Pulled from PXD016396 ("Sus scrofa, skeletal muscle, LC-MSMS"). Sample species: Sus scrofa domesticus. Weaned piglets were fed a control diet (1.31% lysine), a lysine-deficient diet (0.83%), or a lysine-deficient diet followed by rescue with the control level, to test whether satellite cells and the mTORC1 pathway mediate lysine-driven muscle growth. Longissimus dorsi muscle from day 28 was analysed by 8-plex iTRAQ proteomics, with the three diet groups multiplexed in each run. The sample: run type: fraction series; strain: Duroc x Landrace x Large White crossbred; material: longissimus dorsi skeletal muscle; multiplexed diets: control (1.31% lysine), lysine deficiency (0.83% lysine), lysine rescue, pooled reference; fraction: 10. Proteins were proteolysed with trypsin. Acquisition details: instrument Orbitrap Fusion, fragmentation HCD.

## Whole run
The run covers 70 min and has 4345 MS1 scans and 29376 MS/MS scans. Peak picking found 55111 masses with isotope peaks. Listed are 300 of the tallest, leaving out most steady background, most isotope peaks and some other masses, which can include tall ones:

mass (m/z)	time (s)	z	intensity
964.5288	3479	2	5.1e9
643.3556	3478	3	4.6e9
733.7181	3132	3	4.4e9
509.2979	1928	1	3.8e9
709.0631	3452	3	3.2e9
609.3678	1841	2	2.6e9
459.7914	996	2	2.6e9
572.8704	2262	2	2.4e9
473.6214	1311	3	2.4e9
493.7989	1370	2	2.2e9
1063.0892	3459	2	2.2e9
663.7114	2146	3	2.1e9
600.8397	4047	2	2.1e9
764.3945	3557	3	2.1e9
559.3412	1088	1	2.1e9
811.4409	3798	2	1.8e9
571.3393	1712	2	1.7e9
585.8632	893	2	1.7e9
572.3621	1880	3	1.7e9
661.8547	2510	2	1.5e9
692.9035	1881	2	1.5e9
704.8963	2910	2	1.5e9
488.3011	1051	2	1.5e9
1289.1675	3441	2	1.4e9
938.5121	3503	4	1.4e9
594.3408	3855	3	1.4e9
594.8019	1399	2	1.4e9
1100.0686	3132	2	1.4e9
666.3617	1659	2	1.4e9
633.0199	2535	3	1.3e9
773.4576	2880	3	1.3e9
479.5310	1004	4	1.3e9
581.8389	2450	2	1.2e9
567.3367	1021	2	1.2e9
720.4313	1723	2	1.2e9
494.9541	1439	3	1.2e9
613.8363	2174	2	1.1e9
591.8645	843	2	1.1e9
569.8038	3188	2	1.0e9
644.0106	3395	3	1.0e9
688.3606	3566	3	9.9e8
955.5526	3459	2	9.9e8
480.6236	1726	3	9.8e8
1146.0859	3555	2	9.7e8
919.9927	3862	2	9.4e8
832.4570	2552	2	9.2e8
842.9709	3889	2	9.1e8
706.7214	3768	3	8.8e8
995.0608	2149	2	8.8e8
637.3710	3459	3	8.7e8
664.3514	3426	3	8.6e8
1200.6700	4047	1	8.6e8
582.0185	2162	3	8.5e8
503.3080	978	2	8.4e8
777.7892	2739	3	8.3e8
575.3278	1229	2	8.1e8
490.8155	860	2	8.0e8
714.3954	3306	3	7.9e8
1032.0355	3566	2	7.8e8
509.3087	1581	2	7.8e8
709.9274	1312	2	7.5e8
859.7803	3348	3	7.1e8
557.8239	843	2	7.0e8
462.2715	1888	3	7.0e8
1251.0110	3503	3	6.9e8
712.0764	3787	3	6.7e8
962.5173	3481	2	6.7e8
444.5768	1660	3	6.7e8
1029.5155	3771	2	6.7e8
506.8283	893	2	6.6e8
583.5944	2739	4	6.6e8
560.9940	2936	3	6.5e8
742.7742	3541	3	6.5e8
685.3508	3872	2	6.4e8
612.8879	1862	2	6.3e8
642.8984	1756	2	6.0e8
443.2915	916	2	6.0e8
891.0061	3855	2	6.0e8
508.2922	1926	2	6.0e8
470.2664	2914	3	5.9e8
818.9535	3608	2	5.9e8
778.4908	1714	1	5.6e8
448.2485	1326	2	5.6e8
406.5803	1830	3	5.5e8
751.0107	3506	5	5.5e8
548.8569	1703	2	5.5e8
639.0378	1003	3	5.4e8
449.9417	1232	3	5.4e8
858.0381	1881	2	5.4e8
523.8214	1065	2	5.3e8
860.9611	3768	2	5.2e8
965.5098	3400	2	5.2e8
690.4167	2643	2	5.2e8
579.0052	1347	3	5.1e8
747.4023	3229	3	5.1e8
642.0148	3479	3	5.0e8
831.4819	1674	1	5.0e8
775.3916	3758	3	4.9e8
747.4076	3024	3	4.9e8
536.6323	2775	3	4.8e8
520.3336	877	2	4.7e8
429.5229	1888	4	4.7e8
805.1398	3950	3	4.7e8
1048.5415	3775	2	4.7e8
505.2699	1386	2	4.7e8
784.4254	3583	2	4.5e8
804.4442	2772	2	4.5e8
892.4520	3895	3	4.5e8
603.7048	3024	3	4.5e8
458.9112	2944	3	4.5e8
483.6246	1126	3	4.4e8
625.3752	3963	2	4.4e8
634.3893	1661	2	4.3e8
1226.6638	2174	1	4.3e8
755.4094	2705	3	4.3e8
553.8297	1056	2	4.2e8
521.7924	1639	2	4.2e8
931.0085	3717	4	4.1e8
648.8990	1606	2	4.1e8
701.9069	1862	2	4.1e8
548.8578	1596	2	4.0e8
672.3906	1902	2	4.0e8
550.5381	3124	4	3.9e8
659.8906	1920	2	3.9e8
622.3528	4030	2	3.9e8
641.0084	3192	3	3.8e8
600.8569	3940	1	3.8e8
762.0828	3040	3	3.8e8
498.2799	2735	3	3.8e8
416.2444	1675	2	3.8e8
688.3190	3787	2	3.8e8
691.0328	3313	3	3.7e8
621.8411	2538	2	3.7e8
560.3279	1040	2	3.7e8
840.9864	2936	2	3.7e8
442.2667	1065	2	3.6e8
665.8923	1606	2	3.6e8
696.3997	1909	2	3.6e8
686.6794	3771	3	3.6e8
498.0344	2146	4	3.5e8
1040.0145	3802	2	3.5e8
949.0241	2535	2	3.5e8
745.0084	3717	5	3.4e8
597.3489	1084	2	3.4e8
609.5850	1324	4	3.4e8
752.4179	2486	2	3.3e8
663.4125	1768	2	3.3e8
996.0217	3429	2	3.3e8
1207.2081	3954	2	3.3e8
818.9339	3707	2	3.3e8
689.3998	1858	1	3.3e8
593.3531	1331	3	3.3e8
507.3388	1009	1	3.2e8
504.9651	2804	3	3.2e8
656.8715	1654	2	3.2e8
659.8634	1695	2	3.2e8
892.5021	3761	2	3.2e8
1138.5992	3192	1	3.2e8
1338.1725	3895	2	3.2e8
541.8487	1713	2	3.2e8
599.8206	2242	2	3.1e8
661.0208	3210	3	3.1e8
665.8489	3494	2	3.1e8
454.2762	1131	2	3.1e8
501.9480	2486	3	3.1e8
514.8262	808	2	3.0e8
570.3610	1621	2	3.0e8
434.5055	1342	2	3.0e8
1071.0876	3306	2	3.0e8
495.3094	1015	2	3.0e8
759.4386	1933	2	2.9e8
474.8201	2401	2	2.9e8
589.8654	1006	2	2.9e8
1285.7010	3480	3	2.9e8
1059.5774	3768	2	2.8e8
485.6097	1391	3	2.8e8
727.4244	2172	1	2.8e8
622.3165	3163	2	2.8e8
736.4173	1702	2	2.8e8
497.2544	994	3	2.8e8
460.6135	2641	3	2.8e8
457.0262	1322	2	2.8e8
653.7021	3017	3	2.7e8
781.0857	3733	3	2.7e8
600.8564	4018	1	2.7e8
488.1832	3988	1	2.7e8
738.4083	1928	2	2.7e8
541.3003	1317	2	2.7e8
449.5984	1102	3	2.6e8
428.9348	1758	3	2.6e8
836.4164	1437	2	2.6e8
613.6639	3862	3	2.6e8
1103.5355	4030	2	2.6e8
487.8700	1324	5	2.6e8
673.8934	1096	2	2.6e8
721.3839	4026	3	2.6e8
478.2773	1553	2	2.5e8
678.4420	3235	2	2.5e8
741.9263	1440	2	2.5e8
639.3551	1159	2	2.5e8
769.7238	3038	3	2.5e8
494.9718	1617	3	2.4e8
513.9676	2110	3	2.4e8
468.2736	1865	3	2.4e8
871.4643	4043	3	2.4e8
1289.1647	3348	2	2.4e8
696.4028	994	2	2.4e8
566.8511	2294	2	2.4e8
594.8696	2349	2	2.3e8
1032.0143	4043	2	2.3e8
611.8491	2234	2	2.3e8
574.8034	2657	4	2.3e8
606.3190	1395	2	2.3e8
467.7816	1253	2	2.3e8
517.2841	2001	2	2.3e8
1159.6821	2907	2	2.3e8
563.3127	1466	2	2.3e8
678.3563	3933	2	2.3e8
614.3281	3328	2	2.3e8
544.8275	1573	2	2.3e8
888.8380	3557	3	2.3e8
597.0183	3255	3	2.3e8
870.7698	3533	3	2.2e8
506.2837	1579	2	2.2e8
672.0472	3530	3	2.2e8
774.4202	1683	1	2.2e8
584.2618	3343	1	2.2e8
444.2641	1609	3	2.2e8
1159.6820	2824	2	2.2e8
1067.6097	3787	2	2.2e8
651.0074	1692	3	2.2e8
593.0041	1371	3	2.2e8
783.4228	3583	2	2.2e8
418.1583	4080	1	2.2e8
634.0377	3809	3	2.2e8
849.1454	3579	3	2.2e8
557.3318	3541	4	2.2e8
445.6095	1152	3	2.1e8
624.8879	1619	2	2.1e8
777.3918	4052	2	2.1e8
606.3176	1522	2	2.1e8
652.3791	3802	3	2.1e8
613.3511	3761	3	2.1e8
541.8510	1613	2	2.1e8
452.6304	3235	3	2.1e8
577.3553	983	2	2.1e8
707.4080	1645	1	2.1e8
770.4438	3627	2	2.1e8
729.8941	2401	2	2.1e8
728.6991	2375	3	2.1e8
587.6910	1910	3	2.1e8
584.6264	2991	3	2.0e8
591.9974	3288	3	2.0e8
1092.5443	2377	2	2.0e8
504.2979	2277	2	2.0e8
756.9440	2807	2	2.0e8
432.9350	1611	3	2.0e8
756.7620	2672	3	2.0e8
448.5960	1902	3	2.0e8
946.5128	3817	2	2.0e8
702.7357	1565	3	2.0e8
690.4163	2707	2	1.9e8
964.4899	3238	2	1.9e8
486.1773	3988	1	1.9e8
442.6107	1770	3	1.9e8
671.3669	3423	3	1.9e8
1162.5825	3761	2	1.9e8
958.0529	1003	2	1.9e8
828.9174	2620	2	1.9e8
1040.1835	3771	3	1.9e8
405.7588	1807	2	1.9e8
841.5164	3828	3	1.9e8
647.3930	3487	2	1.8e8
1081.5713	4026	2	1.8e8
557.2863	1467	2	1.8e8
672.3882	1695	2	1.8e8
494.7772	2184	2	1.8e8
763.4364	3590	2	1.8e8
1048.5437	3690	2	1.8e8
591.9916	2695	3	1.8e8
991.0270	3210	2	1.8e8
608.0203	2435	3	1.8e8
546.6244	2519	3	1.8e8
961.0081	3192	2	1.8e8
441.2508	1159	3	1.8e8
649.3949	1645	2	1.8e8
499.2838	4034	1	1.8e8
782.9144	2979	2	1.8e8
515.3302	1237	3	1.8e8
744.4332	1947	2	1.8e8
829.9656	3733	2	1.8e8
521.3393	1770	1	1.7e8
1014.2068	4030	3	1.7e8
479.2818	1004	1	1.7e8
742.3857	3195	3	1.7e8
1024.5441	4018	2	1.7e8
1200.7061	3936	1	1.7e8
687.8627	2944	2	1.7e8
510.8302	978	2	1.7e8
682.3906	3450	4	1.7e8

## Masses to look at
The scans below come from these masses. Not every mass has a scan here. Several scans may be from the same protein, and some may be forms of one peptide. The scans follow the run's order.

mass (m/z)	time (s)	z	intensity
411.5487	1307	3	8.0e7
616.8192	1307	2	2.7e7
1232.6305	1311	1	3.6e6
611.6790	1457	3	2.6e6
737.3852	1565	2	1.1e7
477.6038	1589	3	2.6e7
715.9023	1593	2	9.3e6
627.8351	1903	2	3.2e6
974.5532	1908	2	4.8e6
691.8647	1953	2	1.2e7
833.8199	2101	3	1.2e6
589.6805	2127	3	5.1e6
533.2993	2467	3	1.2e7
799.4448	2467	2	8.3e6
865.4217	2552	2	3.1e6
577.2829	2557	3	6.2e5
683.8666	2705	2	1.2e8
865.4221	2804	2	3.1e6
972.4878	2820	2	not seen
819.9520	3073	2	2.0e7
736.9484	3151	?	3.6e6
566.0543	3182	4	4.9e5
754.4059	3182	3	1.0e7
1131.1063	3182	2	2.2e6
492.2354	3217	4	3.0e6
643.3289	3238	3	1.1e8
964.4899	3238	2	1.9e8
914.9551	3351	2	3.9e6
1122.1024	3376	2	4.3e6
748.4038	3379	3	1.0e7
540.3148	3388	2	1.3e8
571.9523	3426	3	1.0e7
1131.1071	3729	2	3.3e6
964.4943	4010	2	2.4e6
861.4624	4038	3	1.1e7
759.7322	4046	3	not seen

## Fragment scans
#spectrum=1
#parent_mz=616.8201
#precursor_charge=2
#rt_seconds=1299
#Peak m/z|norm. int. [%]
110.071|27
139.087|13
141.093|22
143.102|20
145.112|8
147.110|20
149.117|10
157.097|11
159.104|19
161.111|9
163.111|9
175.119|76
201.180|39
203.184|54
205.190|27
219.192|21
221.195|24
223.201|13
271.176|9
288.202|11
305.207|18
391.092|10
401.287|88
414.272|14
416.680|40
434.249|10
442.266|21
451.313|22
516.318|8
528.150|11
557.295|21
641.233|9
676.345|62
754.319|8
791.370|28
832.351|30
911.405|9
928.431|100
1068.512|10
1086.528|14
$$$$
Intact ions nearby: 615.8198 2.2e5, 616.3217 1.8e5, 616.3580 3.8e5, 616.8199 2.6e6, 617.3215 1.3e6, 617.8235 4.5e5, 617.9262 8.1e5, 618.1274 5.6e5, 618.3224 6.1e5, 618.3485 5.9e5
Possible peptides:
1. [iTRAQ8plex]-HDC[Carbamidomethyl]DLLR (near certain)
Protein: Myosin-1 (MYH1, Q9TV61) (or a close relative)
Assignments: 110.071 imm H, 175.119 y1, 271.176 y2-17, 288.202 y2, 391.092 internal-DC[Carbamidomethyl]D, 401.287 y3, 414.272 a1, 416.680 b4^2+, 442.266 b1, 516.318 y4, 557.295 b2, 676.345 y5, 791.370 y6, 832.351 b4

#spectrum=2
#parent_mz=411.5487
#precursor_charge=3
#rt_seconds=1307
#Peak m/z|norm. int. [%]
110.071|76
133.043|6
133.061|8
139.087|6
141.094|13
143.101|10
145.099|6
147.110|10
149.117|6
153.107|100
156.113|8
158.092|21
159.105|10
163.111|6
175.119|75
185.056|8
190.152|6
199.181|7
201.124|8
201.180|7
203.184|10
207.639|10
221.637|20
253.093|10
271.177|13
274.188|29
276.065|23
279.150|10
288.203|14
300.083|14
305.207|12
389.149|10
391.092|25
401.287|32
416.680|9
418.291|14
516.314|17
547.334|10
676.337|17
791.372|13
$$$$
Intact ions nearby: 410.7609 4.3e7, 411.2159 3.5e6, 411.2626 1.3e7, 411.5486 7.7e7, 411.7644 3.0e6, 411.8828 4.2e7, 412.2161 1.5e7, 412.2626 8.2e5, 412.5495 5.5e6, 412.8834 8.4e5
Same neutral mass as scan 1, at another charge and at about the same time. Shared peaks include that scan's b4^2+, y1, y2, y3, y4, y5 and y6.
Possible peptides:
1. [iTRAQ8plex]-HDC[Carbamidomethyl]DLLR (near certain)
Protein: Myosin-1 (MYH1, Q9TV61) (or a close relative)
Assignments: 110.071 imm H, 133.043 imm C(cam), 158.092 y1-17, 175.119 y1, 221.637 b1^2+, 271.177 y2-17, 276.065 internal-DC[Carbamidomethyl], 279.150 b2^2+, 288.203 y2, 389.149 internal-C[Carbamidomethyl]DL, 391.092 internal-DC[Carbamidomethyl]D, 401.287 y3, 416.680 b4^2+, 516.314 y4, 676.337 y5, 791.372 y6

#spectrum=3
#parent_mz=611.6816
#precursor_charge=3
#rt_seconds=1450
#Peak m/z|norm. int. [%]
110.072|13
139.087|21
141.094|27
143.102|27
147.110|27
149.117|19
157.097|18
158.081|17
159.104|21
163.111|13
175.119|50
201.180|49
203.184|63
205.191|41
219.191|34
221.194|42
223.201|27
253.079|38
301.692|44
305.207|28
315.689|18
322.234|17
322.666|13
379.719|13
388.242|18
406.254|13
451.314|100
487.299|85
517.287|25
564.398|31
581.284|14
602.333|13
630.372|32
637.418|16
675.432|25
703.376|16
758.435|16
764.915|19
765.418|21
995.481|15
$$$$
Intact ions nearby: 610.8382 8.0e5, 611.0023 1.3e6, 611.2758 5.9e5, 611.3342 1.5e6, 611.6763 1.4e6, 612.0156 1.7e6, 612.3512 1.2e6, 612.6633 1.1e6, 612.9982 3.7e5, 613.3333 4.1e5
Possible peptides:
1. [iTRAQ8plex]-TK[iTRAQ8plex]YETDAIQR (near certain)
Protein: Myosin-1 (MYH1, Q9TV61) (or a close relative)
Assignments: 175.119 y1, 487.299 y4, 602.333 y5, 703.376 y6, 995.481 y8

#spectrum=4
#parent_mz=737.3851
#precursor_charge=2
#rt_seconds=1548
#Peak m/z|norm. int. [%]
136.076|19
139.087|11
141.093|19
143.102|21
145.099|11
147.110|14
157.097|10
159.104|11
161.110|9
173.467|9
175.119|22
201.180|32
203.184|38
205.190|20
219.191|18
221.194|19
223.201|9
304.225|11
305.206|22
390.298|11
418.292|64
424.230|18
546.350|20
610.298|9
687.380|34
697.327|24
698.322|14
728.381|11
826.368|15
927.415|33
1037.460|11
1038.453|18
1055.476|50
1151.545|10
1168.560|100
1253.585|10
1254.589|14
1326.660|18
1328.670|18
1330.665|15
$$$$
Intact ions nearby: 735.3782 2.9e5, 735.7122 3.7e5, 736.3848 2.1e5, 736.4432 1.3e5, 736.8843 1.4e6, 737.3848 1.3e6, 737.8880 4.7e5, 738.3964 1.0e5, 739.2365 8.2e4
Possible peptides:
1. [iTRAQ8plex]-LQTESGEYSR (very likely)
Protein: Myosin-1 (MYH1, Q9TV61)
Assignments: 136.076 imm Y, 175.119 y1, 390.298 a1, 418.292 b1, 546.350 b2, 698.322 y6, 728.381 parent-18^2+, 1038.453 y9-18

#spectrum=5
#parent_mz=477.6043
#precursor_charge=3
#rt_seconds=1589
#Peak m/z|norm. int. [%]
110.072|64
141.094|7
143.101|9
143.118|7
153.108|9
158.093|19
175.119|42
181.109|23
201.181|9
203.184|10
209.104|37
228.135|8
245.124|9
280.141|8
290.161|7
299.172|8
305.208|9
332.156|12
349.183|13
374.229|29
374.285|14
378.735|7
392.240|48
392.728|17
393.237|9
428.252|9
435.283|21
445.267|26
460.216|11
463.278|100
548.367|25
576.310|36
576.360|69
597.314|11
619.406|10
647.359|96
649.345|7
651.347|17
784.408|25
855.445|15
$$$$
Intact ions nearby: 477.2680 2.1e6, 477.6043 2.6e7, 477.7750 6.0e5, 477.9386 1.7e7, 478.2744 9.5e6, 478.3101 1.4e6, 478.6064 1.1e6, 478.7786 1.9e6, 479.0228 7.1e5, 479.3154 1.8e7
Possible peptides:
1. [iTRAQ8plex]-SALAHAVQSSR (near certain)
Protein: Myosin-1 (MYH1, Q9TV61) (or a close relative)
Assignments: 110.072 imm H, 158.093 y1-17, 175.119 y1, 181.109 internal-AH-28, 209.104 internal-AH, 228.135 internal-VQ, 245.124 y2-17, 280.141 y5-17^2+, 299.172 internal-AVQ, 332.156 y3-17, 349.183 y3, 392.240 b1, 392.728 b5^2+, 428.252 b6^2+, 435.283 a2, 445.267 b2-18, 460.216 y4-17, 463.278 b2, 548.367 a3, 576.310 y5, 576.360 b3, 647.359 y6, 784.408 y7, 855.445 y8

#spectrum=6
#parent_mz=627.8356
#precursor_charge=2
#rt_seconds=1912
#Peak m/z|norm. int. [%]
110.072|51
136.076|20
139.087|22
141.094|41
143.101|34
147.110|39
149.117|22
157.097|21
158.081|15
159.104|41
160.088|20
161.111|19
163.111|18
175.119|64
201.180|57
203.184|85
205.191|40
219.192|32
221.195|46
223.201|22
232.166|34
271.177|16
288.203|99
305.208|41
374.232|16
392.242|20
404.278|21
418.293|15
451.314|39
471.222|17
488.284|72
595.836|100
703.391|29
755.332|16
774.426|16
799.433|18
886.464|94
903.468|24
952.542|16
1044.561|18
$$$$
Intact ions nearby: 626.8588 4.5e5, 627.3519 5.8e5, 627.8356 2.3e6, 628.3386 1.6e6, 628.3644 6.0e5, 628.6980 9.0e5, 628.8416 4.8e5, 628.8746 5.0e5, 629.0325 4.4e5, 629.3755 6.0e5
Possible peptides:
1. [iTRAQ8plex]-SM[Oxidation]LDAEIR (near certain)
Protein: Myosin-1 (MYH1, Q9TV61) (or a close relative)
Assignments: 175.119 y1, 271.177 y2-17, 288.203 y2, 392.242 b1, 488.284 y4, 595.836 parent-64^2+, 703.391 b4-64, 774.426 b5-64, 799.433 y7-64, 903.468 b6-64

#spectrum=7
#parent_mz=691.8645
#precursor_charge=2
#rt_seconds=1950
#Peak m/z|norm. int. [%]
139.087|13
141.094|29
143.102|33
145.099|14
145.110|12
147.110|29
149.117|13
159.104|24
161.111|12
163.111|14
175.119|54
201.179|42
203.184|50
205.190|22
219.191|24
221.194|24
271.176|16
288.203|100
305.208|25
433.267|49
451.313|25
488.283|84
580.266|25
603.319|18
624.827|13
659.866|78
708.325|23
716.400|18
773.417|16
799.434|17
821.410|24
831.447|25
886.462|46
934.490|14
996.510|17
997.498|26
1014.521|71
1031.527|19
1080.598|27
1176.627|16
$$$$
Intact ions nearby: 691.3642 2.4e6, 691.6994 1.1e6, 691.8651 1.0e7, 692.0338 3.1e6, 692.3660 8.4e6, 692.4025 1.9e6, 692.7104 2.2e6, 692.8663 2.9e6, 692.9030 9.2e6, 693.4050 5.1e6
Compared with scan 6, this peptide measures about 128.06 Da heavier. Shared peaks include that scan's y1, y2 and y4.
Possible peptides:
1. [iTRAQ8plex]-QSM[Oxidation]LDAEIR (near certain)
Protein: Myosin-1 (MYH1, Q9TV61) (or a close relative)
Assignments: 175.119 y1, 271.176 y2-17, 288.203 y2, 433.267 b1, 488.283 y4, 603.319 y5, 659.866 parent-64^2+, 716.400 y6, 799.434 y7-64, 831.447 b5-64, 886.462 y8-64, 1031.527 b7-64

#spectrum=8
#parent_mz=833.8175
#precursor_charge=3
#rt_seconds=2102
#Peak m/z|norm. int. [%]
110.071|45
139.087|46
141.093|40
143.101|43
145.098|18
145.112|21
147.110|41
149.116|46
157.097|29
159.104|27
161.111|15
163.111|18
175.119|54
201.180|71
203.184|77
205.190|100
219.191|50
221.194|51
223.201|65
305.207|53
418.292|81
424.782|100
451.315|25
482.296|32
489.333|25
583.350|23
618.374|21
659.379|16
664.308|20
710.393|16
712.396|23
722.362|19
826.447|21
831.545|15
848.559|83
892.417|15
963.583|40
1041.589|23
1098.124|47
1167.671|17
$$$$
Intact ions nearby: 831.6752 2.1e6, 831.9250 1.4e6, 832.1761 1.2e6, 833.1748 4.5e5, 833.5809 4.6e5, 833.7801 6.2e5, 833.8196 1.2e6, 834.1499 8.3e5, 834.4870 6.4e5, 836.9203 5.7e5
Possible peptides:
1. [iTRAQ8plex]-IAEK[iTRAQ8plex]DEEIDQLK[iTRAQ8plex]R (near certain)
Protein: Myosin-1 (MYH1, Q9TV61) (or a close relative)
Assignments: 175.119 y1, 418.292 b1, 424.782 y4^2+, 482.296 y5^2+, 489.333 b2, 583.350 b5^2+, 618.374 b3, 712.396 b7^2+, 826.447 b9^2+, 831.545 y4-17, 848.559 y4, 963.583 y5, 1041.589 y12^2+

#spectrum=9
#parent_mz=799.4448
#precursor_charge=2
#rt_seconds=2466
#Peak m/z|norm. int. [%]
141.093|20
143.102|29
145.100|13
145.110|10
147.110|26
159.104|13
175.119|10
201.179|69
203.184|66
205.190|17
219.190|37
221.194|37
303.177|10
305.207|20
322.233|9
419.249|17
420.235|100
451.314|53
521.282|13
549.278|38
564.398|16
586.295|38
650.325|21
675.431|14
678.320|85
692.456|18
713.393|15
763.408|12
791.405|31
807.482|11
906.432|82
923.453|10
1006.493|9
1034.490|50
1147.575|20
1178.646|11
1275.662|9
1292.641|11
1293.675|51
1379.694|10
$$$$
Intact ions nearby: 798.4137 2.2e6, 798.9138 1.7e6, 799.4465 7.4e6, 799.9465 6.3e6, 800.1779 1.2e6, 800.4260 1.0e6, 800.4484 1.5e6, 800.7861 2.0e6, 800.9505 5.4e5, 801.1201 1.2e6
Possible peptides:
1. [iTRAQ8plex]-DEEIDQLK[iTRAQ8plex] (near certain)
Protein: Myosin-1 (MYH1, Q9TV61) (or a close relative)
Assignments: 420.235 b1, 451.314 y1, 521.282 a2, 549.278 b2, 564.398 y2, 650.325 a3, 675.431 y3-17, 678.320 b3, 692.456 y3, 763.408 a4, 791.405 b4, 807.482 y4, 906.432 b5, 1006.493 a6, 1034.490 b6, 1147.575 b7, 1178.646 y7

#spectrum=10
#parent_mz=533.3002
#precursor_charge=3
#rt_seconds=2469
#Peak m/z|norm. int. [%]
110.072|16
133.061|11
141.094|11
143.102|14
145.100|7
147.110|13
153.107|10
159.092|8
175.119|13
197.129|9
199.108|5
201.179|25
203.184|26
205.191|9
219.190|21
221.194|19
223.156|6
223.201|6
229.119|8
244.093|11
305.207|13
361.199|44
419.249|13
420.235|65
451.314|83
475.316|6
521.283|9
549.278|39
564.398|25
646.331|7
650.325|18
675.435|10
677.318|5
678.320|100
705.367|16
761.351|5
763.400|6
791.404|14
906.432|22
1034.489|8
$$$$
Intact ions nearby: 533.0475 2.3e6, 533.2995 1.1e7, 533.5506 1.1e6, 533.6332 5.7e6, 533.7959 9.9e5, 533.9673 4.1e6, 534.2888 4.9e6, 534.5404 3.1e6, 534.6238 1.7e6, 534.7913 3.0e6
Same neutral mass as scan 9, in a different charge state and at about the same time. Shared peaks include scan 9's b1, b2, b3, b4, b5, b6, y1 and y2.
Possible peptides:
1. [iTRAQ8plex]-DEEIDQLK[iTRAQ8plex] (near certain)
Protein: Myosin-1 (MYH1, Q9TV61) (or a close relative)
Assignments: 229.119 internal-ID, 244.093 internal-DQ, 420.235 b1, 451.314 y1, 521.283 a2, 549.278 b2, 564.398 y2, 650.325 a3, 675.435 y3-17, 678.320 b3, 791.404 b4, 906.432 b5, 1034.489 b6

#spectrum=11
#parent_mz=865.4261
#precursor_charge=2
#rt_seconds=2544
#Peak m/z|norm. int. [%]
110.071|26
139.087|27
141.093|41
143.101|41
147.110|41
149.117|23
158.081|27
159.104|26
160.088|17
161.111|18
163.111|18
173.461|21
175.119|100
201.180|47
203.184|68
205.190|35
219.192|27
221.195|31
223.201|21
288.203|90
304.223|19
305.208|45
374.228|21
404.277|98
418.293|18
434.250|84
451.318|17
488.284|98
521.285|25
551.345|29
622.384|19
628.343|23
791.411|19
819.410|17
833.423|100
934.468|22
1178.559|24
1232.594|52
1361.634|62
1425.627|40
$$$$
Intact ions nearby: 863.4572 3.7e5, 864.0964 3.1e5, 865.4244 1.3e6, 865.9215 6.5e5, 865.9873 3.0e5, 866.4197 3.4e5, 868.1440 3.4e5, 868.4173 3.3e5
Against scan 7, this peptide measures about 347.12 Da heavier. Shared peaks include scan 7's y1, y2 and y4.
Possible peptides:
1. [iTRAQ8plex]-ESM[Oxidation]QSMLDAEIR (very likely)
Protein: Myosin-1 (MYH1, Q9TV61) (or a close relative)
Assignments: 175.119 y1, 288.203 y2, 488.284 y4, 521.285 b2, 819.410 b5-64, 833.423 parent-64^2+, 934.468 y8, 1232.594 y11-64, 1425.627 b10-17

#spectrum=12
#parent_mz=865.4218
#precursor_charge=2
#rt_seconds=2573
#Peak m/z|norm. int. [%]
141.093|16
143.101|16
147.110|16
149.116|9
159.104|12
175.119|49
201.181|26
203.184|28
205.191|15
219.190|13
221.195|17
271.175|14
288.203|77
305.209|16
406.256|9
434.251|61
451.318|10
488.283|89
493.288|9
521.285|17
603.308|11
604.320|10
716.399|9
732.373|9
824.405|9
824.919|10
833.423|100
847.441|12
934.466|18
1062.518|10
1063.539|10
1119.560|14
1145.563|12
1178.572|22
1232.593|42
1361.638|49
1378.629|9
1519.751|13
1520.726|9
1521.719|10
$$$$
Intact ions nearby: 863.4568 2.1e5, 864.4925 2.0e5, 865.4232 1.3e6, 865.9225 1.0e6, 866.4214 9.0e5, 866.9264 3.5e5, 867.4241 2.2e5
The same precursor as scan 11 and at about the same time. Shared peaks include that scan's b2, y1, y2, y4 and y8.
Possible peptides:
1. [iTRAQ8plex]-ESM[Oxidation]QSMLDAEIR (near certain)
Protein: Myosin-1 (MYH1, Q9TV61) (or a close relative)
Assignments: 175.119 y1, 271.175 y2-17, 288.203 y2, 406.256 a1, 434.251 b1, 488.283 y4, 493.288 a2, 521.285 b2, 603.308 y5, 716.399 y6, 833.423 parent-64^2+, 847.441 y7, 934.466 y8, 1062.518 y9, 1063.539 b7-64, 1145.563 y10-64, 1178.572 b8-64, 1232.593 y11-64

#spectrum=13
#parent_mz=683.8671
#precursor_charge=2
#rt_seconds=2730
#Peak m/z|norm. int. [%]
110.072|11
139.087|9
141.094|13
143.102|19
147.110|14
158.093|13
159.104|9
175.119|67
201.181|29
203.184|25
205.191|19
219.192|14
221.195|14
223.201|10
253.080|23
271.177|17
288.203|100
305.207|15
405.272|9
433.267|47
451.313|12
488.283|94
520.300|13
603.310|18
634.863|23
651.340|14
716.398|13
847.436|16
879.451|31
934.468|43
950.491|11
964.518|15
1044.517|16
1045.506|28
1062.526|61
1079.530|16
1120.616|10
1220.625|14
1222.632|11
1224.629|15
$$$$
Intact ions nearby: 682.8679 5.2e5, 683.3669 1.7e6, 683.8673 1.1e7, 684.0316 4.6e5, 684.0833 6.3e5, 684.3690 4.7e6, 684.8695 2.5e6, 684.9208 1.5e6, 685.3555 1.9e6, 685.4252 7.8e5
Against scan 7, the neutral mass is about 15.99 Da lighter. Shared peaks include that scan's b1, y1, y2, y4, y5 and y6.
Possible peptides:
1. [iTRAQ8plex]-QSMLDAEIR (near certain)
Protein: Myosin-1 (MYH1, Q9TV61) (or a close relative)
Assignments: 158.093 y1-17, 175.119 y1, 271.177 y2-17, 288.203 y2, 405.272 a1, 433.267 b1, 488.283 y4, 520.300 b2, 603.310 y5, 651.340 b3, 716.398 y6, 847.436 y7, 879.451 b5, 934.468 y8, 950.491 b6, 1079.530 b7

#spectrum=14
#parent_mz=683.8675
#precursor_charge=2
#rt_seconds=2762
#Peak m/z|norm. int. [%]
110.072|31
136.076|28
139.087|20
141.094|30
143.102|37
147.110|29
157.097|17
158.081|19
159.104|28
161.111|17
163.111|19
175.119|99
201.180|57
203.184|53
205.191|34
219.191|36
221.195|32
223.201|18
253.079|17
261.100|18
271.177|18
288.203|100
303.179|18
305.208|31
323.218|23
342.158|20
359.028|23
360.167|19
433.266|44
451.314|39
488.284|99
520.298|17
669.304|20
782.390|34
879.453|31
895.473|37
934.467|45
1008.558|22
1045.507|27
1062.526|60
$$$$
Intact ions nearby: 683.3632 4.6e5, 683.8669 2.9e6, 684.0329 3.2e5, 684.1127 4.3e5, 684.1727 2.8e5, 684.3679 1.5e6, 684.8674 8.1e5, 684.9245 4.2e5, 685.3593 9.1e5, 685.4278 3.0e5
The same precursor as scan 13. Recurring here: scan 13's b1, b2, b5, y1, y2, y4 and y8.
Possible peptides:
1. [iTRAQ8plex]-QSMLDAEIR (near certain)
Protein: Myosin-1 (MYH1, Q9TV61) (or a close relative)
Assignments: 175.119 y1, 271.177 y2-17, 288.203 y2, 433.266 b1, 488.284 y4, 520.298 b2, 879.453 b5, 934.467 y8

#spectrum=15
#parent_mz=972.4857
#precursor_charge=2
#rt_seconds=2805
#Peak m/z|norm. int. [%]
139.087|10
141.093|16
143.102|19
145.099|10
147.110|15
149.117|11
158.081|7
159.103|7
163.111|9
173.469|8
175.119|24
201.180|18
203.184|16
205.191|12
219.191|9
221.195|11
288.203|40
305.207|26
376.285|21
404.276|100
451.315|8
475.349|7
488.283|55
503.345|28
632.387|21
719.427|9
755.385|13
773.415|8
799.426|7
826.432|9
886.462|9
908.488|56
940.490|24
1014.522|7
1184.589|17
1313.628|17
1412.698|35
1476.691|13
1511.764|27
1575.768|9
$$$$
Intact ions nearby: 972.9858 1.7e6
Relative to scan 11, the neutral mass is about 214.12 Da heavier. Recurring here: scan 11's y1, y2 and y4.
Possible peptides:
1. [iTRAQ8plex]-VVESM[Oxidation]QSM[Oxidation]LDAEIR (near certain)
Protein: Myosin-1 (MYH1, Q9TV61) (or a close relative)
Assignments: 175.119 y1, 288.203 y2, 376.285 a1, 404.276 b1, 475.349 a2, 488.283 y4, 503.345 b2, 632.387 b3, 719.427 b4, 799.426 y7-64, 886.462 y8-64, 940.490 parent-64^2+, 1014.522 y9-64, 1476.691 y13-64

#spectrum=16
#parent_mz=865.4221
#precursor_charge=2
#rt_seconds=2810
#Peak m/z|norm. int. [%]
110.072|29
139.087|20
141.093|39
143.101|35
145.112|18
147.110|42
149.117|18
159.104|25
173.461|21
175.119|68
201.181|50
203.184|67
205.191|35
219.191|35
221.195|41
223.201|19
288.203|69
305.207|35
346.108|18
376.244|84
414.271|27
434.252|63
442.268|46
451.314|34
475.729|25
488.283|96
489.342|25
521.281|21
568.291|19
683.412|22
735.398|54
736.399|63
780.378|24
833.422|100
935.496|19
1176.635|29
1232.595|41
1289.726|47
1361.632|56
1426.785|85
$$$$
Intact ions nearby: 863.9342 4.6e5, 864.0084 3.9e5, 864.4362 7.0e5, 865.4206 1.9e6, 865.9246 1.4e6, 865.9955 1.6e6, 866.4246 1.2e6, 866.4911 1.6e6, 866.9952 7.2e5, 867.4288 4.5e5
The same precursor as scan 12, but 4 min later. A modification may sit on another residue here, which would move the fragments between the two sites. Shared peaks include that scan's b1, b2, y1, y2 and y4.
Possible peptides:
1. [iTRAQ8plex]-ESMQSM[Oxidation]LDAEIR (very likely)
2. [iTRAQ8plex]-ESM[Oxidation]QSMLDAEIR (long shot)
Localization is not certain.
Protein: Myosin-1 (MYH1, Q9TV61) (or a close relative)
Assignments (top candidate): 175.119 y1, 288.203 y2, 305.207 whole tag, 434.252 b1, 475.729 y8^2+, 488.283 y4, 521.281 b2, 780.378 b4, 833.422 parent-64^2+

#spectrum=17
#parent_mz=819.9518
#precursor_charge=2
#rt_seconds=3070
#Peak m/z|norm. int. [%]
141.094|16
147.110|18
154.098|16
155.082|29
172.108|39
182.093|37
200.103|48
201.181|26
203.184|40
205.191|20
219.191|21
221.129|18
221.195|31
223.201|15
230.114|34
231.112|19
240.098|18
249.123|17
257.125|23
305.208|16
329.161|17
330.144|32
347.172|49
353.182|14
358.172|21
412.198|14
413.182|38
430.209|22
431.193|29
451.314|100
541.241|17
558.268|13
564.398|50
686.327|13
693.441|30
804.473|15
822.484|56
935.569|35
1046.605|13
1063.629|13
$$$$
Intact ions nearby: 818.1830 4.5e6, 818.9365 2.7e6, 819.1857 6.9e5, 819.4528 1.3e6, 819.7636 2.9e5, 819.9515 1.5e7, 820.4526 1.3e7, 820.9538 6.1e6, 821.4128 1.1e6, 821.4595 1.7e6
Possible peptides:
1. QAFTQQIEELK[iTRAQ8plex] (near certain)
Protein: Myosin-1 (MYH1, Q9TV61) (or a close relative)
Assignments: 172.108 a2, 182.093 b2-18, 200.103 b2, 221.129 internal-FT-28, 230.114 internal-TQ, 231.112 internal-FT-18, 249.123 internal-FT, 257.125 internal-QQ, 329.161 b3-18, 330.144 b3-17, 347.172 b3, 358.172 internal-TQQ, 430.209 b4-18, 431.193 b4-17, 451.314 y1, 558.268 b5-18, 564.398 y2, 686.327 b6-18, 693.441 y3, 804.473 y4-18, 822.484 y4, 935.569 y5, 1046.605 y6-17, 1063.629 y6

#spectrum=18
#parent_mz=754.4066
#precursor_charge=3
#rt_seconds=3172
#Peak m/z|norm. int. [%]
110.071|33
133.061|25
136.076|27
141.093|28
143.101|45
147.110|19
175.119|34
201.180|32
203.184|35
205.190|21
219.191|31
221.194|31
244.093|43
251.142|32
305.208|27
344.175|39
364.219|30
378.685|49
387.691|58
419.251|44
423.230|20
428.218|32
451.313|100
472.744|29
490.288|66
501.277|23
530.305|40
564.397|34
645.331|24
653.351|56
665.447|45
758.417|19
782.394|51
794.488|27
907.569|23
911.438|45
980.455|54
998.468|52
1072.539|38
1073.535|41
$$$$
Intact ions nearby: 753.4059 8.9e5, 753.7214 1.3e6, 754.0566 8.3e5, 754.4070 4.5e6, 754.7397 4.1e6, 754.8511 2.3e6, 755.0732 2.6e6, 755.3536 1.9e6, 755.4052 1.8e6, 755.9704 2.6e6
Possible peptides:
1. [iTRAQ8plex]-NAYEESLDQLETLK[iTRAQ8plex] (near certain)
Protein: Myosin-1 (MYH1, Q9TV61) (or a close relative)
Assignments: 136.076 imm Y, 244.093 internal-DQ, 305.208 whole tag, 419.251 b1, 451.313 y1, 490.288 b2, 564.397 y2, 653.351 b3, 665.447 y3, 782.394 b4, 794.488 y4, 907.569 y5, 911.438 b5, 980.455 b6-18, 998.468 b6

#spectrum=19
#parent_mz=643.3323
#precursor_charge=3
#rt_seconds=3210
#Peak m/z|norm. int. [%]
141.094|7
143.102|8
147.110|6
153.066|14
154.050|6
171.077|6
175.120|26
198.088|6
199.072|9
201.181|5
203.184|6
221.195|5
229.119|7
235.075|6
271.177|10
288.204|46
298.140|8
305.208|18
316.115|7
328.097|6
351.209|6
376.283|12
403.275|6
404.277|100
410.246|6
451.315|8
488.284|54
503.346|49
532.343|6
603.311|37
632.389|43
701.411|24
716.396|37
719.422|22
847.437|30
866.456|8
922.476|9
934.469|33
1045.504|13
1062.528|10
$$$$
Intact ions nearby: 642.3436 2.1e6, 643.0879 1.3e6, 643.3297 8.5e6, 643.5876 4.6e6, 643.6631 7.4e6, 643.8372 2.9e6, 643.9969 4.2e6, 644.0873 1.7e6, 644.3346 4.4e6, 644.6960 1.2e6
Relative to scan 15, the neutral mass is about 15.98 Da lighter. Shared peaks include that scan's b2, b3, b4, y1, y2 and y4.
Possible peptides:
1. [iTRAQ8plex]-VVESM[Oxidation]QSMLDAEIR (near certain)
Protein: Myosin-1 (MYH1, Q9TV61) (or a close relative)
Assignments: 175.120 y1, 229.119 internal-VE, 235.075 internal-SM[Oxidation], 271.177 y2-17, 288.204 y2, 316.115 internal-DAE, 376.283 a1, 488.284 y4, 503.346 b2, 603.311 y5, 632.389 b3, 701.411 b4-18, 716.396 y6, 719.422 b4, 847.437 y7, 866.456 b5, 934.469 y8, 1045.504 y9-17, 1062.528 y9

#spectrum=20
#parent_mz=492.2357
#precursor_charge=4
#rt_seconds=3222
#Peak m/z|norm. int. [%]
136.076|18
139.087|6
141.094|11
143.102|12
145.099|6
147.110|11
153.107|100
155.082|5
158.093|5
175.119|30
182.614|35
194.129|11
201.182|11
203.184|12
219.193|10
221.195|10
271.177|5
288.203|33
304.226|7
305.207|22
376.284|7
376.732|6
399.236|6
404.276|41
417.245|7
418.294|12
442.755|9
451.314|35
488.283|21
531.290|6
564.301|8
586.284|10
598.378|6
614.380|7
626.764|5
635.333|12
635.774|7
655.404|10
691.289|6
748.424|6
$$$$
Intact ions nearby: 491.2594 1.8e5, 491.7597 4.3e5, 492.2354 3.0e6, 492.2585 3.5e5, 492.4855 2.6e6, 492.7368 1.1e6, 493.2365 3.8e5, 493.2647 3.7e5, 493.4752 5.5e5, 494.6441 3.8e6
Possible peptides:
1. [iTRAQ8plex]-VVESMQSM[Oxidation]LDAEIR with a potassium ion in place of a proton (+37.956 Da); the site is not settled (long shot)
2. [iTRAQ8plex]-VVESM[Oxidation]QSMLDAEIR with a potassium ion in place of a proton (+37.956 Da); the site is not settled (long shot)
Localization is not certain.
Protein: Myosin-1 (MYH1, Q9TV61) (or a close relative), if the peptide is right
Assignments (top candidate): 158.093 y1-17, 175.119 y1, 271.177 y2-17, 288.203 y2, 376.284 a1, 399.236 y3-18, 417.245 y3, 488.283 y4, 614.380 b3-18

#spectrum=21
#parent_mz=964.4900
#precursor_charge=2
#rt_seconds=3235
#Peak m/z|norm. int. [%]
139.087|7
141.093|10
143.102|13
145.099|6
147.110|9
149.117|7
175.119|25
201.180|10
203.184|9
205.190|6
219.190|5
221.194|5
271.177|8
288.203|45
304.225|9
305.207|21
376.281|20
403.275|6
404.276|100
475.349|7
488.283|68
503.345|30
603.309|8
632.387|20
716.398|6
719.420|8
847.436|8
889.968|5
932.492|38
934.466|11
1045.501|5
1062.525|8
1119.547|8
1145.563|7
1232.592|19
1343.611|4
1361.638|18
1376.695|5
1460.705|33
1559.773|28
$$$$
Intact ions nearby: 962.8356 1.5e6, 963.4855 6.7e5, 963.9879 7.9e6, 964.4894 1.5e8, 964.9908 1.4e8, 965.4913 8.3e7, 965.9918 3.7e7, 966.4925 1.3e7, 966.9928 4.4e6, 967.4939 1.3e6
Same neutral mass as scan 19, in a different charge state and at about the same time. Shared peaks include that scan's y1, y2, y4, y5, y6, y7, y8 and y9.
Possible peptides:
1. [iTRAQ8plex]-VVESM[Oxidation]QSMLDAEIR (near certain)
Protein: Myosin-1 (MYH1, Q9TV61) (or a close relative)
Assignments: 175.119 y1, 271.177 y2-17, 288.203 y2, 376.281 a1, 404.276 b1, 475.349 a2, 488.283 y4, 503.345 b2, 603.309 y5, 632.387 b3, 716.398 y6, 719.420 b4, 847.436 y7, 932.492 parent-64^2+, 934.466 y8, 1045.501 y9-17, 1062.525 y9, 1145.563 y10-64, 1232.592 y11-64, 1361.638 y12-64, 1376.695 b10-64, 1460.705 y13-64

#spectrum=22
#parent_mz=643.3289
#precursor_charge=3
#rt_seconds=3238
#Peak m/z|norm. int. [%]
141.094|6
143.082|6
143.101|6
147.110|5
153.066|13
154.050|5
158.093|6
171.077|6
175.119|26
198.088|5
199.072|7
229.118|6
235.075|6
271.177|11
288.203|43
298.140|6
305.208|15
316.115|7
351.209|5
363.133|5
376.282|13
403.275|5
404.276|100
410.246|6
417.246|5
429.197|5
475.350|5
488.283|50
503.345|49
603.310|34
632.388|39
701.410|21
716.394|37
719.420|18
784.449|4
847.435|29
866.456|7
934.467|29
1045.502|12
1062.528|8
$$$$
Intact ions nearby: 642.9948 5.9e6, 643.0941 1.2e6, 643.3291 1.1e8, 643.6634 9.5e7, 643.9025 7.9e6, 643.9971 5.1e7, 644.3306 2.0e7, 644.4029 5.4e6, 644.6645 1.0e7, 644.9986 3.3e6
The same neutral mass as scan 21, in a different charge state and at about the same time. Shared peaks include that scan's y1, y2, y4, y5, y6, y7, y8 and y9.
Possible peptides:
1. [iTRAQ8plex]-VVESM[Oxidation]QSMLDAEIR (near certain)
Protein: Myosin-1 (MYH1, Q9TV61) (or a close relative)
Assignments: 158.093 y1-17, 175.119 y1, 229.118 internal-VE, 235.075 internal-SM[Oxidation], 271.177 y2-17, 288.203 y2, 316.115 internal-DAE, 363.133 internal-SM[Oxidation]Q, 417.246 y3, 429.197 internal-LDAE, 475.350 a2, 488.283 y4, 503.345 b2, 603.310 y5, 632.388 b3, 701.410 b4-18, 716.394 y6, 719.420 b4, 847.435 y7, 866.456 b5, 934.467 y8, 1045.502 y9-17, 1062.528 y9

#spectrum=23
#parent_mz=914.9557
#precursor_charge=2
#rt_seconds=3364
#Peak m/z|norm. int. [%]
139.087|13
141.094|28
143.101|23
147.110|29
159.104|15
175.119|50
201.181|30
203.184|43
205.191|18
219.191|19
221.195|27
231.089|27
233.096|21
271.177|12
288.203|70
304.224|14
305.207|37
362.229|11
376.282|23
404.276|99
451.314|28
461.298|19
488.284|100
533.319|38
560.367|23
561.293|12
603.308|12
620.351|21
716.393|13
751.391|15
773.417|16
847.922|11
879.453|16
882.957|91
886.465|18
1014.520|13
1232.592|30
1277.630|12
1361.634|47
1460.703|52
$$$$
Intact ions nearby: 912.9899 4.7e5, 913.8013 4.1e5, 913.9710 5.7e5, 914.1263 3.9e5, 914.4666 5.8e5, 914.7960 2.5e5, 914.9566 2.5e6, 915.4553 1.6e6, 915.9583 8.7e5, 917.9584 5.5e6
Compared with scan 11, the neutral mass is about 99.06 Da heavier. Shared peaks include that scan's y1, y2 and y4. Moved by the same mass: scan 11's b2 to 620.351 (b3 here).
Possible peptides:
1. [iTRAQ8plex]-VESMQSM[Oxidation]LDAEIR (near certain)
Protein: Myosin-1 (MYH1, Q9TV61) (or a close relative)
Assignments: 175.119 y1, 271.177 y2-17, 288.203 y2, 376.282 a1, 404.276 b1, 488.284 y4, 533.319 b2, 603.308 y5, 620.351 b3, 716.393 y6, 751.391 b4, 879.453 b5, 882.957 parent-64^2+, 886.465 y8-64, 1014.520 y9-64, 1232.592 y11-64, 1277.630 b9-64, 1361.634 y12-64

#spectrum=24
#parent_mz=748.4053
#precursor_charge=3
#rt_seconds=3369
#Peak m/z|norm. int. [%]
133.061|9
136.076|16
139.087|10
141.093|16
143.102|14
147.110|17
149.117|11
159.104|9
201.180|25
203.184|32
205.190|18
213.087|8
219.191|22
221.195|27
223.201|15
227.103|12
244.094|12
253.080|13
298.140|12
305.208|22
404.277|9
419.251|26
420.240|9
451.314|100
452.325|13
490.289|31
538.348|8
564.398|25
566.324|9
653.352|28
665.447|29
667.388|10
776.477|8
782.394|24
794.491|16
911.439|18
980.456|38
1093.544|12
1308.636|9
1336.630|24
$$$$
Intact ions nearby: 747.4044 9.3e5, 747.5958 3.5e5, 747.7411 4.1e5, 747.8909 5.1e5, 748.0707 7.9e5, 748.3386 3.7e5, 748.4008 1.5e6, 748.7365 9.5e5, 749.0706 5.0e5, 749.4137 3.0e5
Compared with scan 18, this peptide measures about 18.00 Da lighter. Recurring here: that scan's b2, b3, b4, b5, y1, y2, y3 and y4. Shifted by that mass: that scan's b6 to 980.456.
Possible peptides:
1. [iTRAQ8plex]-NAYEES[Dehydrated]LDQLETLK[iTRAQ8plex] (likely)
2. [iTRAQ8plex]-NAYEESLD[Dehydrated]QLETLK[iTRAQ8plex] (long shot)
Localization is not certain.
Protein: Myosin-1 (MYH1, Q9TV61) (or a close relative)
Assignments (top candidate): 136.076 imm Y, 244.094 internal-DQ, 298.140 internal-S[Dehydrated]LD, 419.251 b1, 451.314 y1, 490.289 b2, 564.398 y2, 653.352 b3, 665.447 y3, 776.477 y4-18, 782.394 b4, 794.491 y4, 911.439 b5, 980.456 b6, 1093.544 b7, 1308.636 a9, 1336.630 b9

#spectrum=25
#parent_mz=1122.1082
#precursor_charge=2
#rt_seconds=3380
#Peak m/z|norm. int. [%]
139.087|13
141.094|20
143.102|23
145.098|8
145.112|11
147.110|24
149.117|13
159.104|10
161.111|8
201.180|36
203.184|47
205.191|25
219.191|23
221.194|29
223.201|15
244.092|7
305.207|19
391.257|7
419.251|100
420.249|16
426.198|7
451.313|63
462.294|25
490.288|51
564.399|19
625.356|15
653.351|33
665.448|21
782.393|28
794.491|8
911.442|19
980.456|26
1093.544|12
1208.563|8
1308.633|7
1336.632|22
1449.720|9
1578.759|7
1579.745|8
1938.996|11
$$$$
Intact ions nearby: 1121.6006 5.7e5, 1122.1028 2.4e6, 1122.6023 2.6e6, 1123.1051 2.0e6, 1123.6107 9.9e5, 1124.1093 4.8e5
Against scan 18, this peptide measures about 18.00 Da lighter. Shared peaks include that scan's b2, b3, b4, b5, y1, y2, y3 and y4. Moved by the same mass: scan 18's b6 to 980.456.
Possible peptides:
1. [iTRAQ8plex]-NAYEES[Dehydrated]LDQLETLK[iTRAQ8plex] (likely)
2. [iTRAQ8plex]-NAYEESLD[Dehydrated]QLETLK[iTRAQ8plex] (long shot)
Localization is not certain.
Protein: Myosin-1 (MYH1, Q9TV61) (or a close relative)
Assignments (top candidate): 244.092 internal-DQ, 391.257 a1, 419.251 b1, 426.198 internal-S[Dehydrated]LDQ, 451.313 y1, 462.294 a2, 490.288 b2, 564.399 y2, 625.356 a3, 653.351 b3, 665.448 y3, 782.393 b4, 794.491 y4, 911.442 b5, 980.456 b6, 1093.544 b7, 1208.563 b8, 1308.633 a9, 1336.632 b9, 1449.720 b10, 1578.759 b11

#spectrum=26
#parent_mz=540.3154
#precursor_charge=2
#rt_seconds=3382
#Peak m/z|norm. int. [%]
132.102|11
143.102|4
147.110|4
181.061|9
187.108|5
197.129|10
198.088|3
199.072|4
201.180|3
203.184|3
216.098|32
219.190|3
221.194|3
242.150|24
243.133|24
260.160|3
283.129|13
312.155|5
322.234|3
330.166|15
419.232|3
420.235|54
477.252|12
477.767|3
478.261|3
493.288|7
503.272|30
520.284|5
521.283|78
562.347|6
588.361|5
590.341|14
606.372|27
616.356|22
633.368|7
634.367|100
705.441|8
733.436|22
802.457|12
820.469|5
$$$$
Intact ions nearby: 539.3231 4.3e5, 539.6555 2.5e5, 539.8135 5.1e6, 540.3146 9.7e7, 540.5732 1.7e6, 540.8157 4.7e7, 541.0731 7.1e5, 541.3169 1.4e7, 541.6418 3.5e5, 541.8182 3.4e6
Possible peptides:
1. [iTRAQ8plex]-DTLVSQL (near certain)
Protein: Myosin-1 (MYH1, Q9TV61)
Assignments: 132.102 y1, 187.108 internal-VS, 198.088 internal-SQ-18, 216.098 internal-SQ, 242.150 y2-18, 243.133 y2-17, 260.160 y2, 330.166 y3-17, 420.235 b1, 493.288 a2, 503.272 b2-18, 521.283 b2, 606.372 a3, 616.356 b3-18, 634.367 b3, 705.441 a4, 733.436 b4, 802.457 b5-18, 820.469 b5

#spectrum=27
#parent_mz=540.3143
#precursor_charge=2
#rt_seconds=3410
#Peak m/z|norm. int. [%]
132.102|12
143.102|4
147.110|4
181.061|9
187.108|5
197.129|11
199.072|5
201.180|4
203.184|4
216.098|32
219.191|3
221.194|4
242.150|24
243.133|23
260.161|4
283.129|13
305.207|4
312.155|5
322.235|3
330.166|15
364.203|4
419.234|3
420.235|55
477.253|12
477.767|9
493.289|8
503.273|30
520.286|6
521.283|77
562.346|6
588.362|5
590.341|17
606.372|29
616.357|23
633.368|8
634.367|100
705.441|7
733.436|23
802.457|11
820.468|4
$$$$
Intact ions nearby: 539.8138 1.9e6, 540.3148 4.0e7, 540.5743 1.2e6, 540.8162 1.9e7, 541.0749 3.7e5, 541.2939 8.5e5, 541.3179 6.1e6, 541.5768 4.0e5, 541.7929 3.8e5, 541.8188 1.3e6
The same precursor as scan 26 and at about the same time. The peaks in common include that scan's b1, b2, b3, b4, b5, y1 and y2.
Possible peptides:
1. [iTRAQ8plex]-DTLVSQL (near certain)
Protein: Myosin-1 (MYH1, Q9TV61)
Assignments: 132.102 y1, 187.108 internal-VS, 216.098 internal-SQ, 242.150 y2-18, 243.133 y2-17, 260.161 y2, 330.166 y3-17, 420.235 b1, 493.289 a2, 503.273 b2-18, 521.283 b2, 606.372 a3, 616.357 b3-18, 634.367 b3, 705.441 a4, 733.436 b4, 802.457 b5-18, 820.468 b5

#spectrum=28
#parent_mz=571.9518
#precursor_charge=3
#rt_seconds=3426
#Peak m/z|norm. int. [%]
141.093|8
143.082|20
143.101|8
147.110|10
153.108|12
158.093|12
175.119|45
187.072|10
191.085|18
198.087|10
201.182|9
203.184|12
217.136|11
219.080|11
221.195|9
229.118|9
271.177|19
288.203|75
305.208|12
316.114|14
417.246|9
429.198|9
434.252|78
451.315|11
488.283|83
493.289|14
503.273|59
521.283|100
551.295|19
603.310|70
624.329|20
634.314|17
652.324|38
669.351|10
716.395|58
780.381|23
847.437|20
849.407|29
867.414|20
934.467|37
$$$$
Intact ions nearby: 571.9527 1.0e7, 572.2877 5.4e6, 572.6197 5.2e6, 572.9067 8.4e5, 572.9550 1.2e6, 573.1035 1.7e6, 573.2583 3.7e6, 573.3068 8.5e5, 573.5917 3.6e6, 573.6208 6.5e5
Compared with scan 12, this peptide measures about 16.00 Da lighter. The peaks in common include that scan's b2, y1, y2, y4, y5, y6, y7 and y8.
Possible peptides:
1. [iTRAQ8plex]-ESMQSMLDAEIR (near certain)
Protein: Myosin-1 (MYH1, Q9TV61) (or a close relative)
Assignments: 158.093 y1-17, 175.119 y1, 187.072 internal-DA, 191.085 internal-SM-28, 219.080 internal-SM, 229.118 internal-LD, 271.177 y2-17, 288.203 y2, 316.114 internal-DAE, 417.246 y3, 429.198 internal-LDAE, 434.252 b1, 488.283 y4, 493.289 a2, 503.273 b2-18, 521.283 b2, 603.310 y5, 624.329 a3, 634.314 b3-18, 652.324 b3, 716.395 y6, 780.381 b4, 847.437 y7, 849.407 b5-18, 867.414 b5, 934.467 y8

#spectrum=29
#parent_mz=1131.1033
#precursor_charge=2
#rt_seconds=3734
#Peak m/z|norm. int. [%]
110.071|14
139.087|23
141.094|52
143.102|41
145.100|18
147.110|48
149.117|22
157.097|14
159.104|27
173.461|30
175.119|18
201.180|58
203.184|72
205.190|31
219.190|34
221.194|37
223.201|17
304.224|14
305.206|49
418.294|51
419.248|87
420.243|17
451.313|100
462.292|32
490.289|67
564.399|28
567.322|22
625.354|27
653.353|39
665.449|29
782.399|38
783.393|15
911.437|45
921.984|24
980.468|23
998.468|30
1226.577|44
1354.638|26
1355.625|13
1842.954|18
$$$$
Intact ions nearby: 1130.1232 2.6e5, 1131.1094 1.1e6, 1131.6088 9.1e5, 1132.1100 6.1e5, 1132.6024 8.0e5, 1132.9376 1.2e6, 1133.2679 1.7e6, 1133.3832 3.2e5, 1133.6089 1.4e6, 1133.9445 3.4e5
Same neutral mass as scan 18, in a different charge state, but 9 min later. Shared peaks include scan 18's b2, b3, b4, b5, b6, y1, y2 and y3.
Possible peptides:
1. [iTRAQ8plex]-NAYEESLDQLETLK[iTRAQ8plex] (near certain)
Protein: Myosin-1 (MYH1, Q9TV61) (or a close relative)
Assignments: 419.248 b1, 451.313 y1, 462.292 a2, 490.289 b2, 564.399 y2, 567.322 y7-17^2+, 625.354 a3, 653.353 b3, 665.449 y3, 782.399 b4, 911.437 b5, 921.984 y13^2+, 980.468 b6-18, 998.468 b6, 1226.577 b8, 1354.638 b9, 1842.954 y13

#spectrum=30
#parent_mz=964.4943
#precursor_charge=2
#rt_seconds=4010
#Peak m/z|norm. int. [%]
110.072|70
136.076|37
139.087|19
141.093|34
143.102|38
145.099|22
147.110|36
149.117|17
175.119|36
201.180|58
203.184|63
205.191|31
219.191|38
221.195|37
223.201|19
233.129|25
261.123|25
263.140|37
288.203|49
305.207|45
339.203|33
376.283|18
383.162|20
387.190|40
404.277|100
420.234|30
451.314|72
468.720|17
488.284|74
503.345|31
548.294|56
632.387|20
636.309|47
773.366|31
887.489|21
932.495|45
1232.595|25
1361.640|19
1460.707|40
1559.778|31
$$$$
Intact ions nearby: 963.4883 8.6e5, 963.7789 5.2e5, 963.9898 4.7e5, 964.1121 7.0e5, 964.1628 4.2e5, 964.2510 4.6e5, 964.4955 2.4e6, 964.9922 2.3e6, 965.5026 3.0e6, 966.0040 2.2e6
The same neutral mass as scan 19, at another charge, but 13 min later. Shared peaks include that scan's b2, b3, y1, y2 and y4.
Possible peptides:
1. [iTRAQ8plex]-VVESM[Oxidation]QSMLDAEIR (likely)
2. [iTRAQ8plex]-VVESMQSM[Oxidation]LDAEIR (long shot)
Localization is not certain.
Protein: Myosin-1 (MYH1, Q9TV61) (or a close relative)
Assignments (top candidate): 175.119 y1, 288.203 y2, 376.283 a1, 404.277 b1, 488.284 y4, 503.345 b2, 632.387 b3, 932.495 parent-64^2+, 1232.595 y11-64, 1361.640 y12-64, 1460.707 y13-64

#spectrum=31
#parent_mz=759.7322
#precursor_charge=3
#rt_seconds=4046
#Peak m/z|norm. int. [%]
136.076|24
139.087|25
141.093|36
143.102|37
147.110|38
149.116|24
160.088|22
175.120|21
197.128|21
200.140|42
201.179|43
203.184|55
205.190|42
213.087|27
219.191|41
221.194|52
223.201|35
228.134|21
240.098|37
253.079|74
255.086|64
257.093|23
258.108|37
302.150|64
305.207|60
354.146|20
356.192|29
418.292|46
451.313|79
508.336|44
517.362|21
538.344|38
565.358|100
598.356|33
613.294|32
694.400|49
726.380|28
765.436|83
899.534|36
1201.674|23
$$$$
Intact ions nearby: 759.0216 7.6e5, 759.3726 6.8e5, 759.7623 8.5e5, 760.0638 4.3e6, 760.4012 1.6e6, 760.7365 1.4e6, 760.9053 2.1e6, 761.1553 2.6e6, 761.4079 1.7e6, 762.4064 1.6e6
Possible peptides:
1. NLQQEISDLTEQIAEGGK[iTRAQ8plex] (near certain)
Protein: Myosin-1 (MYH1, Q9TV61) (or a close relative)
Assignments: 200.140 a2, 228.134 b2, 240.098 internal-AEG-18, 258.108 internal-AEG, 356.192 b3, 451.313 y1, 508.336 y2, 565.358 y3, 613.294 b5, 694.400 y4, 726.380 b6, 765.436 y5

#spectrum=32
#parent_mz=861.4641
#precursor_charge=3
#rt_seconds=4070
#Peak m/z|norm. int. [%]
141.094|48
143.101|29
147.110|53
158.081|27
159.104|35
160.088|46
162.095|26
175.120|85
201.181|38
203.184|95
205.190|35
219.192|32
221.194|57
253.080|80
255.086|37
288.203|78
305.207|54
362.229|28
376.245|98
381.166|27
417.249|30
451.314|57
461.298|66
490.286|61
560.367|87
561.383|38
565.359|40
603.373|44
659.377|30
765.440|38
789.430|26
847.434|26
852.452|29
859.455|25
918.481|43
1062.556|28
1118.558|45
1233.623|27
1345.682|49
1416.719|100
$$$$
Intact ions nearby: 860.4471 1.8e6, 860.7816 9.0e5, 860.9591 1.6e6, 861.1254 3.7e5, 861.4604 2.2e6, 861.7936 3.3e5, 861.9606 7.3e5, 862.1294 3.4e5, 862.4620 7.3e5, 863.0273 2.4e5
Compared with scan 31, this peptide measures about 305.20 Da heavier. The peaks in common include scan 31's y1, y3 and y5. Shifted by that mass: that scan's b5 to 918.481.
Possible peptides:
1. [iTRAQ8plex]-N[Deamidated]LQQEISDLTEQIAEGGK[iTRAQ8plex] (likely)
2. [iTRAQ8plex]-NLQQ[Deamidated]EISDLTEQIAEGGK[iTRAQ8plex] (long shot)
3. [iTRAQ8plex]-NLQ[Deamidated]QEISDLTEQIAEGGK[iTRAQ8plex] (long shot)
Localization is not certain.
Protein: Myosin-1 (MYH1, Q9TV61) (or a close relative), if the peptide is right
Assignments (top candidate): 451.314 y1, 565.359 y3, 765.440 y5, 789.430 b4, 918.481 b5, 1233.623 b8

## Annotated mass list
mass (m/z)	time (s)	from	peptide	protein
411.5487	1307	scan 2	[iTRAQ8plex]-HDC[Carbamidomethyl]DLLR	MYH1 (or a close relative)
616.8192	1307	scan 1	[iTRAQ8plex]-HDC[Carbamidomethyl]DLLR	MYH1 (or a close relative)
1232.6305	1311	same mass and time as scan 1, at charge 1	[iTRAQ8plex]-HDC[Carbamidomethyl]DLLR	MYH1 (or a close relative)
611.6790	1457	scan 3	[iTRAQ8plex]-TK[iTRAQ8plex]YETDAIQR	MYH1 (or a close relative)
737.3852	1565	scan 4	[iTRAQ8plex]-LQTESGEYSR	MYH1
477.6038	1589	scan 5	[iTRAQ8plex]-SALAHAVQSSR	MYH1 (or a close relative)
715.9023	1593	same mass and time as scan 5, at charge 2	[iTRAQ8plex]-SALAHAVQSSR	MYH1 (or a close relative)
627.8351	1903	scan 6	[iTRAQ8plex]-SM[Oxidation]LDAEIR	MYH1 (or a close relative)
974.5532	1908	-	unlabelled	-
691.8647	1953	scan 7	[iTRAQ8plex]-QSM[Oxidation]LDAEIR	MYH1 (or a close relative)
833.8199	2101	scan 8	[iTRAQ8plex]-IAEK[iTRAQ8plex]DEEIDQLK[iTRAQ8plex]R	MYH1 (or a close relative)
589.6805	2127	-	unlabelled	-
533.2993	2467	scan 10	[iTRAQ8plex]-DEEIDQLK[iTRAQ8plex]	MYH1 (or a close relative)
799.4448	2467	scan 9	[iTRAQ8plex]-DEEIDQLK[iTRAQ8plex]	MYH1 (or a close relative)
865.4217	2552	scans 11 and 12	[iTRAQ8plex]-ESM[Oxidation]QSMLDAEIR	MYH1 (or a close relative)
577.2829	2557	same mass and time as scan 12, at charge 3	[iTRAQ8plex]-ESM[Oxidation]QSMLDAEIR	MYH1 (or a close relative)
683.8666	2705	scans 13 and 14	[iTRAQ8plex]-QSMLDAEIR	MYH1 (or a close relative)
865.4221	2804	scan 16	[iTRAQ8plex]-ESMQSM[Oxidation]LDAEIR (site uncertain)	MYH1 (or a close relative)
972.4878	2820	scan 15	[iTRAQ8plex]-VVESM[Oxidation]QSM[Oxidation]LDAEIR	MYH1 (or a close relative)
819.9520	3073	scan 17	QAFTQQIEELK[iTRAQ8plex]	MYH1 (or a close relative)
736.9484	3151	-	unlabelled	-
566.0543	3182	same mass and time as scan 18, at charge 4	[iTRAQ8plex]-NAYEESLDQLETLK[iTRAQ8plex]	MYH1 (or a close relative)
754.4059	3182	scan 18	[iTRAQ8plex]-NAYEESLDQLETLK[iTRAQ8plex]	MYH1 (or a close relative)
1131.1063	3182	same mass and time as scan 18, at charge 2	[iTRAQ8plex]-NAYEESLDQLETLK[iTRAQ8plex]	MYH1 (or a close relative)
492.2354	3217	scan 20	[iTRAQ8plex]-VVESMQSM[Oxidation]LDAEIR and a potassium ion in place of a proton (+37.956 Da), position not fixed by the fragments (only a guess)	MYH1 (or a close relative), if the peptide is right
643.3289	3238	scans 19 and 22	[iTRAQ8plex]-VVESM[Oxidation]QSMLDAEIR	MYH1 (or a close relative)
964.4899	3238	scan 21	[iTRAQ8plex]-VVESM[Oxidation]QSMLDAEIR	MYH1 (or a close relative)
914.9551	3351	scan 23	[iTRAQ8plex]-VESMQSM[Oxidation]LDAEIR	MYH1 (or a close relative)
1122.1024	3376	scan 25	[iTRAQ8plex]-NAYEES[Dehydrated]LDQLETLK[iTRAQ8plex] (site uncertain)	MYH1 (or a close relative)
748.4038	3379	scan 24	[iTRAQ8plex]-NAYEES[Dehydrated]LDQLETLK[iTRAQ8plex] (site uncertain)	MYH1 (or a close relative)
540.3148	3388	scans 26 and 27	[iTRAQ8plex]-DTLVSQL	MYH1
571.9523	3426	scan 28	[iTRAQ8plex]-ESMQSMLDAEIR	MYH1 (or a close relative)
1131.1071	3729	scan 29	[iTRAQ8plex]-NAYEESLDQLETLK[iTRAQ8plex]	MYH1 (or a close relative)
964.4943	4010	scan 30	[iTRAQ8plex]-VVESM[Oxidation]QSMLDAEIR (site uncertain)	MYH1 (or a close relative)
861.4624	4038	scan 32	[iTRAQ8plex]-N[Deamidated]LQQEISDLTEQIAEGGK[iTRAQ8plex] (uncertain)	MYH1 (or a close relative), if the peptide is right
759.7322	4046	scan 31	NLQQEISDLTEQIAEGGK[iTRAQ8plex]	MYH1 (or a close relative)

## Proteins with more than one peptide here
- Scans 1, 2, 3, 4, 5, 6, 7, 8, 9, 10, 11, 12, 13, 14, 15, 16, 17, 18, 19, 21, 22, 23, 24, 25, 26, 27, 28, 29, 30 and 31: 15 peptides of Myosin-1 (MYH1, Q9TV61). These scans cover residues 1284-1293, 1299-1305, 1310-1320, 1331-1348, 1377-1386, 1490-1503, 1508-1525, 1580-1592 and 1597-1610 of its 1939 residues. 13 of the peptides could also come from a close relative. Scans 20 and 32 may belong here too.